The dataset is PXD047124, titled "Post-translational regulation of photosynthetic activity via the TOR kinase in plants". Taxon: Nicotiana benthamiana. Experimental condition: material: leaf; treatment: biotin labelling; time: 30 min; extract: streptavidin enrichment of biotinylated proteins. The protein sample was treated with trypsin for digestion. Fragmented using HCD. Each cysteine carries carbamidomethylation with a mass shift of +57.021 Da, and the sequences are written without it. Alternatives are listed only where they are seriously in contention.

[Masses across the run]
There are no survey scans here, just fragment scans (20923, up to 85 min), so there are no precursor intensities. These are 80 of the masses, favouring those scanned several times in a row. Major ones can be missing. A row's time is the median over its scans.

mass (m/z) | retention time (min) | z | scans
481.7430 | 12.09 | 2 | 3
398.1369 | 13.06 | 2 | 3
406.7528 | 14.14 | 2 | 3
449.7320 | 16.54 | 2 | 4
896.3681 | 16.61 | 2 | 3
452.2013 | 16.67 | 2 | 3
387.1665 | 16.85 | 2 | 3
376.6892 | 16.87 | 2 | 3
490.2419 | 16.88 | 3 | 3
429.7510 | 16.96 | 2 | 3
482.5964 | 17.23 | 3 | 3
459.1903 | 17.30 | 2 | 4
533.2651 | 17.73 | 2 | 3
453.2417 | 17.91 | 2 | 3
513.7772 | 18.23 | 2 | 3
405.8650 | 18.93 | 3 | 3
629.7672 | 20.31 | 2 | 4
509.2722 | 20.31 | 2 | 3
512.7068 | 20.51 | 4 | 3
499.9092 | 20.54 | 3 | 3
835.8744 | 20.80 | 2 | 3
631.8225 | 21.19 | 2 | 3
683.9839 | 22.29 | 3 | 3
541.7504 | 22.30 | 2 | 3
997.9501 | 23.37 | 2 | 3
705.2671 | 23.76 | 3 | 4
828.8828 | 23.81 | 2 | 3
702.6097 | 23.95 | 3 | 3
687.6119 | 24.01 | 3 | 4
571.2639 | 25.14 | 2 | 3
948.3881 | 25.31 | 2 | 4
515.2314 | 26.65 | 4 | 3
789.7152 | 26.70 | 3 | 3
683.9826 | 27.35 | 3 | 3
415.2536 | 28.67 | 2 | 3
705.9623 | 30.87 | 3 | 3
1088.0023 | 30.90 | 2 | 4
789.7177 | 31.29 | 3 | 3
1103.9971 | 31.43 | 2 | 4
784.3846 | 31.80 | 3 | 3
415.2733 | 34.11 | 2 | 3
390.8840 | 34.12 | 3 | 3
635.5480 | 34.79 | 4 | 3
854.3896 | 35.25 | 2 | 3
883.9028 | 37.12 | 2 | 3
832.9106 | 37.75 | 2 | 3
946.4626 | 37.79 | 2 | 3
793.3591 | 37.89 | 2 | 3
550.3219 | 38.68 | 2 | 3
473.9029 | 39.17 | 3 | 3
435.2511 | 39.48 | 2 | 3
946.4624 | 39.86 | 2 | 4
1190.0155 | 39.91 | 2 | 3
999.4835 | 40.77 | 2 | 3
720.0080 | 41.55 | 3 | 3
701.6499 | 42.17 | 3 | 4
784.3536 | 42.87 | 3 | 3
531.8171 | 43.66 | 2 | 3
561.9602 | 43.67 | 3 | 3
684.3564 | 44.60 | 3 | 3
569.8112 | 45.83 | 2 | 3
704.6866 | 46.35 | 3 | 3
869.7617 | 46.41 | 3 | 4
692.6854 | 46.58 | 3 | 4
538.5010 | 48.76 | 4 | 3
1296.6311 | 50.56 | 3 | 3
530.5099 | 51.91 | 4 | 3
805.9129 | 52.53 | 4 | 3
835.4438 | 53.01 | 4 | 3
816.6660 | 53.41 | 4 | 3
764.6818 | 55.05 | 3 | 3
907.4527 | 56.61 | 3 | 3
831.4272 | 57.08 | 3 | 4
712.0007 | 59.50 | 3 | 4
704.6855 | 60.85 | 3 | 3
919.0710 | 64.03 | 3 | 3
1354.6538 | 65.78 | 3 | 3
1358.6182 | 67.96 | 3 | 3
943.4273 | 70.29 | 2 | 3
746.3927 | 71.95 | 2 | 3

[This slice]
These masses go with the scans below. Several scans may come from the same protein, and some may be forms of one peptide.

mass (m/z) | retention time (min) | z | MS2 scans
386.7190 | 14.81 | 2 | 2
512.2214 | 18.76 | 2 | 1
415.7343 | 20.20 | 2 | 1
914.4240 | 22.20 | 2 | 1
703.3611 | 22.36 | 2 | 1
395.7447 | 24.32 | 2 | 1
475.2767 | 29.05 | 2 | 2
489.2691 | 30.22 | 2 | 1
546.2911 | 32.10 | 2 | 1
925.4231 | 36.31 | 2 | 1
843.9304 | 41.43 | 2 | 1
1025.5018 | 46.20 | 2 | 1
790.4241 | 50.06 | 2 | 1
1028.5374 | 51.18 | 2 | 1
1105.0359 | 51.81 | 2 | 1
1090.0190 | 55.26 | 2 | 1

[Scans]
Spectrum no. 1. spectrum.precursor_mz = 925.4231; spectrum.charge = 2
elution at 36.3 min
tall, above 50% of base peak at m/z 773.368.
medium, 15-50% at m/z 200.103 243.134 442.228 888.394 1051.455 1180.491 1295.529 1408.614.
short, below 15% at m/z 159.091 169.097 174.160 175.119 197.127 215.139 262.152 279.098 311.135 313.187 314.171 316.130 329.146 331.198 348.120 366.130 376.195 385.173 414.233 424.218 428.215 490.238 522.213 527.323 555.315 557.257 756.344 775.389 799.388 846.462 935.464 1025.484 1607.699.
Fragment ions:
m/z 175.12: y1 +R
m/z 262.15: y2 +S
m/z 376.20: y3 +N
m/z 490.24: y4 +N
m/z 773.37: y6 +PW
m/z 888.39: y7 +D
m/z 1051.46: y8 +Y
m/z 1180.49: y9 +E
m/z 1295.53: y10 +D
m/z 1408.61: y11 +I
m/z 1607.70: y13 +AQ
m/z 243.13: b2 +LE
m/z 314.17: b3 +A
m/z 442.23: b4 +Q
m/z 555.32: b5 +I
m/z 799.39: b7 +DE
m/z 756.34: y6-17
m/z 424.22: b4-18
m/z 215.14: a2
m/z 414.23: a4
m/z 527.32: a5
m/z 200.10: internal-AQ
m/z 279.10: internal-YD
m/z 311.14: internal-EAQ-18
m/z 313.19: internal-AQI
m/z 329.15: internal-EAQ
m/z 428.22: internal-AQID
m/z 159.09: imm W
Sequences that fit: {"LEAQIDEYDPWNNSR": "very high"}

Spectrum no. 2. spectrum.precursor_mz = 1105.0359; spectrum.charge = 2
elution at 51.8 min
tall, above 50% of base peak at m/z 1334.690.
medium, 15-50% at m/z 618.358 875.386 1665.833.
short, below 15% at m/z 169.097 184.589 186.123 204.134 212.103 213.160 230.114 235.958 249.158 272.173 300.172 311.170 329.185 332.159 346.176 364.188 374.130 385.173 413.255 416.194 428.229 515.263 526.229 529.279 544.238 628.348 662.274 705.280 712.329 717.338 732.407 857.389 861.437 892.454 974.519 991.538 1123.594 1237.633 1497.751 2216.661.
Fragment ions:
m/z 204.13: y2 +GK
m/z 618.36: y6
m/z 732.41: y7 +N
m/z 1123.59: y10 +PFF
m/z 1237.63: y12 +GG
m/z 1334.69: y13 +P
m/z 1497.75: y14 +Y
m/z 1665.83: y16 +PA
m/z 544.24: b7
m/z 712.33: b9 +PA
m/z 875.39: b10 +Y
m/z 186.12: y2-18
m/z 526.23: b7-18
m/z 857.39: b10-18
m/z 169.10: internal-PA
m/z 212.10: internal-NP
m/z 332.16: internal-PAY
Sequences that fit: {"GLGGSGDPAYPGGPFFNPLGFGK": "high"}

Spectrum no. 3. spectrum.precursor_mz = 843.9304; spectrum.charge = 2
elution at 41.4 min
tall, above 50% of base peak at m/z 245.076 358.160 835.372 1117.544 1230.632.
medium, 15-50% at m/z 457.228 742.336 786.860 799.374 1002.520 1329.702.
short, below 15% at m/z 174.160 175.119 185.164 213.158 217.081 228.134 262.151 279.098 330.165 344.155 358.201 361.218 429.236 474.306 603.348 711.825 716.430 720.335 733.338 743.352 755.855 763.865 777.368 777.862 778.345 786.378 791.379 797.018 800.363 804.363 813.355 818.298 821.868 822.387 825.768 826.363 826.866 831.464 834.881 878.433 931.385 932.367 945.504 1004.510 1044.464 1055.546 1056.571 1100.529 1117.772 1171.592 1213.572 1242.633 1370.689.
Fragment ions:
m/z 175.12: y1 +R
m/z 262.15: y2 +S
m/z 361.22: y3 +V
m/z 474.31: y4 +L
m/z 603.35: y5 +E
m/z 716.43: y6 +I
m/z 831.46: y7 +D
m/z 945.50: y8 +N
m/z 1002.52: y9 +G
m/z 1117.54: y10 +D
m/z 1230.63: y11 +L
m/z 1329.70: y12 +V
m/z 245.08: b2 +DE
m/z 358.16: b3 +L
m/z 457.23: b4 +V
m/z 1213.57: b11
m/z 1100.53: y10-17
m/z 217.08: a2
m/z 330.17: a3
m/z 429.24: a4
m/z 185.16: internal-LV-28
m/z 213.16: internal-LV
Sequences that fit: {"DELVLDGNDIELVSR": "very high"}

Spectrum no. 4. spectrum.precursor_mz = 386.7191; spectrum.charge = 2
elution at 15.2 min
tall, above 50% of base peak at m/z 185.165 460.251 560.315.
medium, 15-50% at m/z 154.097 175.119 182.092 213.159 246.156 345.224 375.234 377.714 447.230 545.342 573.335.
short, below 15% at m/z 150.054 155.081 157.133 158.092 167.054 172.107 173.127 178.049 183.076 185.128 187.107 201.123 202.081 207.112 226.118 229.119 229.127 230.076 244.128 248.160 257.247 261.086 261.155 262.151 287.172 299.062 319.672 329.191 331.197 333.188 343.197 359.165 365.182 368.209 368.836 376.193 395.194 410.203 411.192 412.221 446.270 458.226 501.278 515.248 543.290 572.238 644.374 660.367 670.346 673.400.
Fragment ions:
m/z 175.12: y1 +R
m/z 246.16: y2 +A
m/z 345.22: y3 +V
m/z 460.25: y4 +D
m/z 573.34: y5 +L
m/z 287.17: y5^2
m/z 644.37: y6 +A
m/z 158.09: y1-17
m/z 229.13: y2-17
m/z 182.09: b2-18
m/z 183.08: b2-17
m/z 410.20: b4-18
m/z 172.11: a2
m/z 377.71: precursor-18^2
Sequences that fit: {"QALDVAR": "very high"}

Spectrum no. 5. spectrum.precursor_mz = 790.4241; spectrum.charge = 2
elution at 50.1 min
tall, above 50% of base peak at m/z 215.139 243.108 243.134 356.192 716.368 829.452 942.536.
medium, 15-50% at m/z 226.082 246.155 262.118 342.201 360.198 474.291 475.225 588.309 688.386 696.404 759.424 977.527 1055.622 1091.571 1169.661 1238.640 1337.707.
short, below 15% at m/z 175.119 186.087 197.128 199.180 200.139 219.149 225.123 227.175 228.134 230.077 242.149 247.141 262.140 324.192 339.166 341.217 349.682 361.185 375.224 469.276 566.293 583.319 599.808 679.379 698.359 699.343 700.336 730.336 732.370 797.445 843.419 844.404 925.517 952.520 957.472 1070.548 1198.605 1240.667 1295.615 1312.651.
Fragment ions:
m/z 262.14: y2 +DK
m/z 375.22: y3 +L
m/z 474.29: y4 +V
m/z 688.39: y6 +VD
m/z 759.42: y7 +A
m/z 977.53: y9 +FA
m/z 1091.57: y10 +N
m/z 1238.64: y11 +F
m/z 1337.71: y12 +V
m/z 243.13: b2 +EI
m/z 342.20: b3 +V
m/z 225.12: b2-18
m/z 324.19: b3-18
m/z 732.37: b6-18
m/z 215.14: a2
m/z 242.15: internal-AAV
m/z 361.19: internal-VFN
Sequences that fit: {"EIVFNFAAVDVLDK": "very high"}
Apparently also in the isolation window: NQILNLTTDNANILLQIDNAR (3+), giving y1 175.12, b2 243.11, y2 246.16, b3 356.19, y3 360.20, b4 469.28, y4 475.23, b5 583.32, y5 588.31, b6 696.40, y6 716.37, b7 797.45, y7 829.45, y8 942.54, y9 1055.62, y10 1169.66, b11 1198.61, b12 1312.65

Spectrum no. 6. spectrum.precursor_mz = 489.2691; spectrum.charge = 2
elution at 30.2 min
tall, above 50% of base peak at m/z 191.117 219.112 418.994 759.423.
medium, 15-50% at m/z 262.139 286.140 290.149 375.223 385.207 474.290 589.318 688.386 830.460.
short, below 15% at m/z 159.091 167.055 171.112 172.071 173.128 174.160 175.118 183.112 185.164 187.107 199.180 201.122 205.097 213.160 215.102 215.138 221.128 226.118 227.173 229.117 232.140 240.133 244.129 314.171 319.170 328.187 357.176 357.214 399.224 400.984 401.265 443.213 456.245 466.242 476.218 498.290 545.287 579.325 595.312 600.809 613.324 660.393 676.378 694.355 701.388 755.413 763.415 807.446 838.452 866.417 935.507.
Compared with scan 5, this peptide measures about 602.31 Da lighter. Recurring here: scan 5's y2, y3, y4, y6 and y7.
Fragment ions:
m/z 262.14: y2 +DK
m/z 375.22: y3 +L
m/z 474.29: y4 +V
m/z 589.32: y5 +D
m/z 688.39: y6 +V
m/z 759.42: y7 +A
m/z 830.46: y8 +A
m/z 219.11: b2 +FA
m/z 290.15: b3 +A
m/z 244.13: y2-18
m/z 357.21: y3-18
m/z 191.12: a2
m/z 171.11: internal-AV
m/z 185.16: internal-VL-28
m/z 187.11: internal-VD-28
m/z 201.12: internal-LD-28
m/z 213.16: internal-VL
m/z 215.10: internal-VD
m/z 229.12: internal-LD
m/z 286.14: internal-AVD
m/z 314.17: internal-VDV
m/z 328.19: internal-DVL
m/z 357.18: internal-AAVD
m/z 385.21: internal-AVDV
m/z 443.21: internal-DVLD
Sequences that fit: {"FAAVDVLDK": "very high"}

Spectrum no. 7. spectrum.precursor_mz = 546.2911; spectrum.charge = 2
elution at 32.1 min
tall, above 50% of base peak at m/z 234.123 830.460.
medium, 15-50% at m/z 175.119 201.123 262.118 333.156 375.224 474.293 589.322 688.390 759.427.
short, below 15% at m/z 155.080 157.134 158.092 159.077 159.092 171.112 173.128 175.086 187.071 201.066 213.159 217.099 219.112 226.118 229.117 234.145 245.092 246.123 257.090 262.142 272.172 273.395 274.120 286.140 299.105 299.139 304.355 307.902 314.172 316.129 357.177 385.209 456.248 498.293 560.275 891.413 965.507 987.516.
Relative to scan 6, this peptide measures about 114.04 Da heavier. Recurring here: that scan's y2, y3, y4, y5, y6, y7 and y8. Moved by the same mass: that scan's b2 to 333.16 (b3 here).
Fragment ions:
m/z 262.14: y2 +DK
m/z 375.22: y3 +L
m/z 474.29: y4 +V
m/z 589.32: y5 +D
m/z 688.39: y6 +V
m/z 759.43: y7 +A
m/z 830.46: y8 +A
m/z 262.12: b2 +NF
m/z 333.16: b3 +A
m/z 245.09: b2-17
m/z 316.13: b3-17
m/z 234.12: a2
m/z 171.11: internal-AV
m/z 201.12: internal-LD-28
m/z 213.16: internal-VL
m/z 219.11: internal-FA
m/z 229.12: internal-LD
m/z 286.14: internal-AVD
m/z 314.17: internal-VDV
m/z 357.18: internal-AAVD
m/z 385.21: internal-AVDV
Sequences that fit: {"NFAAVDVLDK": "very high"}

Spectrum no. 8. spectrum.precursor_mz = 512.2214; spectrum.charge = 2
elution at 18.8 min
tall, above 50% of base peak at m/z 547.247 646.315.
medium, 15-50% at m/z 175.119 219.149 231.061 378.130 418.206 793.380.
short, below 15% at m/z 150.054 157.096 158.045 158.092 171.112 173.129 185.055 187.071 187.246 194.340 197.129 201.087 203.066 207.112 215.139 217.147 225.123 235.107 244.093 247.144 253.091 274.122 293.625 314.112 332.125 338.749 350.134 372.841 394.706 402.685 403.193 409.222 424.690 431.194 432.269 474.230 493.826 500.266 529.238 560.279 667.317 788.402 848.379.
Fragment ions:
m/z 175.12: y1 +R
m/z 418.21: y3 +QD
m/z 547.25: y4 +E
m/z 646.32: y5 +V
m/z 793.38: y6 +F
m/z 231.06: b2 +DD
m/z 378.13: b3 +F
m/z 158.09: y1-17
m/z 529.24: y4-18
m/z 203.07: a2
m/z 350.13: a3
m/z 219.15: internal-FV-28
m/z 244.09: internal-QD
m/z 247.14: internal-FV
Sequences that fit: {"DDFVEQDR": "very high"}

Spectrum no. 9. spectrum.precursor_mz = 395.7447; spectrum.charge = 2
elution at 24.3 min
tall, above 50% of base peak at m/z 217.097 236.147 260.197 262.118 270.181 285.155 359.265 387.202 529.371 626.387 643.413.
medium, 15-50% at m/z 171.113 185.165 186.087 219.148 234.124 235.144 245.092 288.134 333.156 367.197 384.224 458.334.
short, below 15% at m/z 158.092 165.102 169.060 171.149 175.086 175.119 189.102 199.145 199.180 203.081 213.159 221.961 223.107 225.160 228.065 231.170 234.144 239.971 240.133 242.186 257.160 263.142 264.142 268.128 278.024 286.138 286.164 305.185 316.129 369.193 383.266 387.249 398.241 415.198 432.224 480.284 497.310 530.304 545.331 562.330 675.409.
Fragment ions:
m/z 231.17: y2 +VL
m/z 359.27: y3 +K
m/z 458.33: y4 +V
m/z 529.37: y5 +A
m/z 643.41: y6 +N
m/z 262.12: b2 +FN
m/z 333.16: b3 +A
m/z 432.22: b4 +V
m/z 213.16: y2-18
m/z 626.39: y6-17
m/z 245.09: b2-17
m/z 316.13: b3-17
m/z 415.20: b4-17
m/z 234.12: a2
m/z 285.16: internal-NAV
Sequences that fit: {"FNAVKVL": "low", "FNVAKVL": "very low"}
These differ by one swap of neighbours.

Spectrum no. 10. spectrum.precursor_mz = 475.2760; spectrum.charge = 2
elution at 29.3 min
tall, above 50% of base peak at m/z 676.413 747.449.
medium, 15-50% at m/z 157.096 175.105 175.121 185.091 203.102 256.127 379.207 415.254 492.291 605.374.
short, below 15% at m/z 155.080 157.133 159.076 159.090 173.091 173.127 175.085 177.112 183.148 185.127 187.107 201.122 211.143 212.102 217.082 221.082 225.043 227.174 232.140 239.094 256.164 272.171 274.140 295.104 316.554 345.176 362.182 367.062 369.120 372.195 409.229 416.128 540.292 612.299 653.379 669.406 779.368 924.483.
Fragment ions:
m/z 175.12: y1 +R
m/z 232.14: y2 +G
m/z 379.21: y3 +F
m/z 492.29: y4 +I
m/z 605.37: y5 +I
m/z 676.41: y6 +A
m/z 747.45: y7 +A
m/z 203.10: b2 +TT
m/z 274.14: b3 +A
m/z 345.18: b4 +A
m/z 362.18: y3-17
m/z 185.09: b2-18
m/z 256.13: b3-18
m/z 175.11: a2
m/z 155.08: internal-TA-18
m/z 157.13: internal-AI-28
m/z 173.09: internal-TA
m/z 185.13: internal-AI
m/z 227.17: internal-II
m/z 256.16: internal-AAI
Sequences that fit: {"TTAAIIFGR": "very high"}

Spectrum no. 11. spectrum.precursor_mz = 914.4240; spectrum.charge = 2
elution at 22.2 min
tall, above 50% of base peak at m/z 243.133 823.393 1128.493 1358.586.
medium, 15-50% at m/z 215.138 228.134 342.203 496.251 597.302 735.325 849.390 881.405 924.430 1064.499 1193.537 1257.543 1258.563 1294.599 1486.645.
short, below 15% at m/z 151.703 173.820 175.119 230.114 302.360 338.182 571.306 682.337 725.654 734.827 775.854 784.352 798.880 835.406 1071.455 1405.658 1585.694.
Fragment ions:
m/z 175.12: y1 +R
m/z 338.18: y2 +Y
m/z 496.25: y4 +GT
m/z 597.30: y5 +T
m/z 823.39: y7 +PE
m/z 924.43: y8 +T
m/z 1128.49: y10 +GM(+15.99)
m/z 1257.54: y11 +E
m/z 1358.59: y12 +T
m/z 1486.65: y13 +Q
m/z 1585.69: y14 +V
m/z 243.13: b2 +IE
m/z 342.20: b3 +V
m/z 571.31: b5 +QT
m/z 1064.50: y10-64
m/z 1193.54: y11-64
m/z 734.83: y13-18^2
m/z 735.33: y13-17^2
m/z 784.35: y14-18^2
m/z 682.34: b6-18
m/z 215.14: a2
m/z 228.13: internal-VQ
m/z 230.11: internal-QT
Sequences that fit: {"IEVQTEGM(+15.99)TPETGTYR": "very high"}

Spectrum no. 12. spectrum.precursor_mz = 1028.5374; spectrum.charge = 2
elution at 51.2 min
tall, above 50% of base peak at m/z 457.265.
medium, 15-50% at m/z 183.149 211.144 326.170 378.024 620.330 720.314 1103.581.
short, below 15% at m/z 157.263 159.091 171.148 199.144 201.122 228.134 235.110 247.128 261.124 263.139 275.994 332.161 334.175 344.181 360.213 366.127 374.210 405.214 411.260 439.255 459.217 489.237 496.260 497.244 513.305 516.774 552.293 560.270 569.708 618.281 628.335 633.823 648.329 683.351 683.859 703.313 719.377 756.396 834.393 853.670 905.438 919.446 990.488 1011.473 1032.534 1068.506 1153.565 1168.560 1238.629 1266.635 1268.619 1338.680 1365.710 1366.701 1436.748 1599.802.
Fragment ions:
m/z 247.13: y2 +DL
m/z 360.21: y3 +L
m/z 457.27: y4 +P
m/z 620.33: y5 +Y
m/z 199.14: b2 +VV
m/z 513.31: b5 +GEK
m/z 628.34: b6 +D
m/z 756.40: b7 +Q
m/z 919.45: b8 +Y
m/z 1032.53: b9 +I
m/z 516.77: b9^2
m/z 1103.58: b10 +A
m/z 552.29: b10^2
m/z 1266.64: b11 +Y
m/z 633.82: b11^2
m/z 1365.71: b12 +V
m/z 683.35: b12^2
m/z 1436.75: b13 +A
m/z 1599.80: b14 +Y
m/z 439.26: y4-18
m/z 171.15: a2
m/z 183.15: internal-PL-28
m/z 211.14: internal-PL
m/z 261.12: internal-YP
m/z 263.14: internal-YV
m/z 326.17: internal-PLD
m/z 332.16: internal-AYP
m/z 334.18: internal-AYV
m/z 374.21: internal-YPL
m/z 405.21: internal-QYI
m/z 489.24: internal-YPLD
m/z 683.86: b12^2+i
Sequences that fit: {"VVGEKDQYIAYVAYPLDL": "very high"}

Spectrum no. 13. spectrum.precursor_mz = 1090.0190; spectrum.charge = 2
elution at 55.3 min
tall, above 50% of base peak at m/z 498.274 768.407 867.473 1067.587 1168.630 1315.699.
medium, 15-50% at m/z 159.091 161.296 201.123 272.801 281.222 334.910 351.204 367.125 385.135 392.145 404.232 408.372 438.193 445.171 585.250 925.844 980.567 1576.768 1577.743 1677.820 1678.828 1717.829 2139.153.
Fragment ions:
m/z 351.20: y3 +GFK
m/z 498.27: y4 +F
m/z 768.41: y7 +GNV
m/z 867.47: y8 +V
m/z 980.57: y9 +I
m/z 1067.59: y10 +S
m/z 1168.63: y11 +T
m/z 1315.70: y12 +F
m/z 1576.77: y14 +NM(+15.99)
m/z 1677.82: y15 +T
m/z 385.14: b4-18
m/z 585.25: b6-18
m/z 201.12: internal-VT
m/z 1678.83: y15+i
Sequences that fit: {"EEGSVTNM(+15.99)FTSIVGNVFGFK": "very high"}

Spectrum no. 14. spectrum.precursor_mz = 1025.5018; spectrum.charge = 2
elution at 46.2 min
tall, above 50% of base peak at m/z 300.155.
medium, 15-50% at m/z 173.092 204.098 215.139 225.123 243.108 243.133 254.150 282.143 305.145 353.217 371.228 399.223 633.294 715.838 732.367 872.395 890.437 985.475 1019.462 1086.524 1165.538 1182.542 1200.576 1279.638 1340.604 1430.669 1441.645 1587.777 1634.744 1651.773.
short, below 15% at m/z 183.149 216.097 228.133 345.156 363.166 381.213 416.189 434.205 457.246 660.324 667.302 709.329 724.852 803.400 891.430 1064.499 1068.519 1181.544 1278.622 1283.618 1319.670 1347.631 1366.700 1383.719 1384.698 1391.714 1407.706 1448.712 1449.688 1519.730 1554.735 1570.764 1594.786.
Fragment ions:
m/z 204.10: y2 +AN
m/z 305.15: y3 +T
m/z 667.30: y7
m/z 1441.65: y13
m/z 1554.74: y14 +I
m/z 1651.77: y15 +P
m/z 243.13: b2 +EL
m/z 300.16: b3 +G
m/z 399.22: b4 +V
m/z 434.21: y4-18
m/z 1587.78: y15-64
m/z 1634.74: y15-17
m/z 225.12: b2-18
m/z 282.14: b3-18
m/z 381.21: b4-18
m/z 215.14: a2
m/z 371.23: a4
m/z 216.10: internal-TGG
m/z 254.15: internal-GVP
m/z 363.17: internal-TGGF
m/z 457.25: internal-PIVM(+15.99)
m/z 709.33: internal-PIVM(+15.99)HD
Sequences that fit: {"ELGVPIVM(+15.99)HDYLTGGFTAN": "high"}

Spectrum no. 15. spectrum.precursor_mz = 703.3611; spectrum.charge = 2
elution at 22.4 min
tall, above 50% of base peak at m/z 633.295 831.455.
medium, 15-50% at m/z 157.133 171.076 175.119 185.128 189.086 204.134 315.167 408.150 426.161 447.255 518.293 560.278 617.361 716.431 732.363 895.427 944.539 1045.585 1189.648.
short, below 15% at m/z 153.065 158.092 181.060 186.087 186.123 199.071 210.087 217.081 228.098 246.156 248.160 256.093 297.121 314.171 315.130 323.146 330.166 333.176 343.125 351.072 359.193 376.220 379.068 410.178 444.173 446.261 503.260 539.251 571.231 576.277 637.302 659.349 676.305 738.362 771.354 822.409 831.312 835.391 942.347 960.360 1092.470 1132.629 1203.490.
Fragment ions:
m/z 248.16: y2 +TK
m/z 376.22: y3 +Q
m/z 447.26: y4 +A
m/z 518.29: y5 +A
m/z 617.36: y6 +V
m/z 716.43: y7 +V
m/z 831.46: y8 +D
m/z 944.54: y9 +I
m/z 1045.59: y10 +T
m/z 1132.63: y11 +S
m/z 1189.65: y12 +G
m/z 217.08: b2 +ES
m/z 359.19: y3-17
m/z 199.07: b2-18
m/z 256.09: b3-18
m/z 343.13: b4-18
m/z 444.17: b5-18
m/z 771.35: b8-18
m/z 189.09: a2
m/z 314.17: internal-DVV
m/z 330.17: internal-TID
Sequences that fit: {"ESGSTIDVVAAQTK": "very high"}

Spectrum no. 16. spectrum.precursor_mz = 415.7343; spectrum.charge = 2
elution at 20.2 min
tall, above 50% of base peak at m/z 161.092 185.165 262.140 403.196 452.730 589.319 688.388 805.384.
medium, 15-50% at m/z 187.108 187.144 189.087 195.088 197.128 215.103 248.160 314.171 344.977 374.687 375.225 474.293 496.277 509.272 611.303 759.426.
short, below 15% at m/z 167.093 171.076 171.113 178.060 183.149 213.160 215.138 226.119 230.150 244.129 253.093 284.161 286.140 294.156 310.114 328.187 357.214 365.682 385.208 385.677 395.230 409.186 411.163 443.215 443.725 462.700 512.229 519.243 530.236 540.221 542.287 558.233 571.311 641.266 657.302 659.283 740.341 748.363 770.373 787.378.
Against scan 6, the neutral mass is about 147.07 Da lighter. Recurring here: that scan's y2, y3, y4, y5, y6 and y7.
Fragment ions:
m/z 262.14: y2 +DK
m/z 375.23: y3 +L
m/z 474.29: y4 +V
m/z 589.32: y5 +D
m/z 688.39: y6 +V
m/z 759.43: y7 +A
m/z 244.13: y2-18
m/z 357.21: y3-18
m/z 571.31: y5-18
m/z 286.14: internal-AVD
m/z 314.17: internal-VDV
m/z 328.19: internal-DVL
m/z 385.21: internal-AVDV
m/z 443.22: internal-DVLD
Sequences that fit: {"AAVDVLDK": "very high"}

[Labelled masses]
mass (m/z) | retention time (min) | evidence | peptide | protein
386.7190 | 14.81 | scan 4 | QALDVAR | non-specific serine/threonine protein kinase (A0A1U7Y7C5)
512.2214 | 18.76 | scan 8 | DDFVEQDR | rbcL
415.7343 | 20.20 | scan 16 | AAVDVLDK | rbcL
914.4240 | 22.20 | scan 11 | IEVQTEGM(+15.99)TPETGTYR | non-specific serine/threonine protein kinase (A0A1U7Y7C5)
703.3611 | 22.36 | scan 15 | ESGSTIDVVAAQTK | Triosephosphate isomerase, cytosolic (A0A1U7XMH5)
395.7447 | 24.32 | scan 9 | FNAVKVL (uncertain) | -
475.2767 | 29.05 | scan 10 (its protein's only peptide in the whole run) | TTAAIIFGR | Uncharacterized protein LOC104210128 (A0A1U7V689) (rests on one peptide)
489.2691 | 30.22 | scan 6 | FAAVDVLDK | rbcL
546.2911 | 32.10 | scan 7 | NFAAVDVLDK | rbcL
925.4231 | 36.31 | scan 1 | LEAQIDEYDPWNNSR | Binding partner of ACD11 1 isoform X1 (A0AC58SZU2)
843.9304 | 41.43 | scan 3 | DELVLDGNDIELVSR | 60S ribosomal protein L9-1 (A0A1U7YNN3)
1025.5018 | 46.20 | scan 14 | ELGVPIVM(+15.99)HDYLTGGFTAN | rbcL
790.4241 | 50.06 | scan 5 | EIVFNFAAVDVLDK | rbcL
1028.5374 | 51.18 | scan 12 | VVGEKDQYIAYVAYPLDL | rbcL
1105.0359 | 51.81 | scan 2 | GLGGSGDPAYPGGPFFNPLGFGK | a variant or close relative of Chlorophyll a-b binding protein, chloroplastic (A0A1U7WVM3)
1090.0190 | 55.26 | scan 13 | EEGSVTNM(+15.99)FTSIVGNVFGFK | rbcL

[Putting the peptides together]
- Scans 4 and 11: 2 peptides of non-specific serine/threonine protein kinase (LOC104245143, A0A1U7Y7C5, Nicotiana sylvestris). These scans cover residues 232-238 and 276-291 of its 406 residues.
- Scans 5, 6, 7, 8, 12, 13, 14 and 16: 8 peptides of Ribulose bisphosphate carboxylase large chain (rbcL, Q3C1J4, Nicotiana sylvestris). These scans cover residues 90-107, 109-128, 259-277, 351-358 and 464-477 of its 477 residues.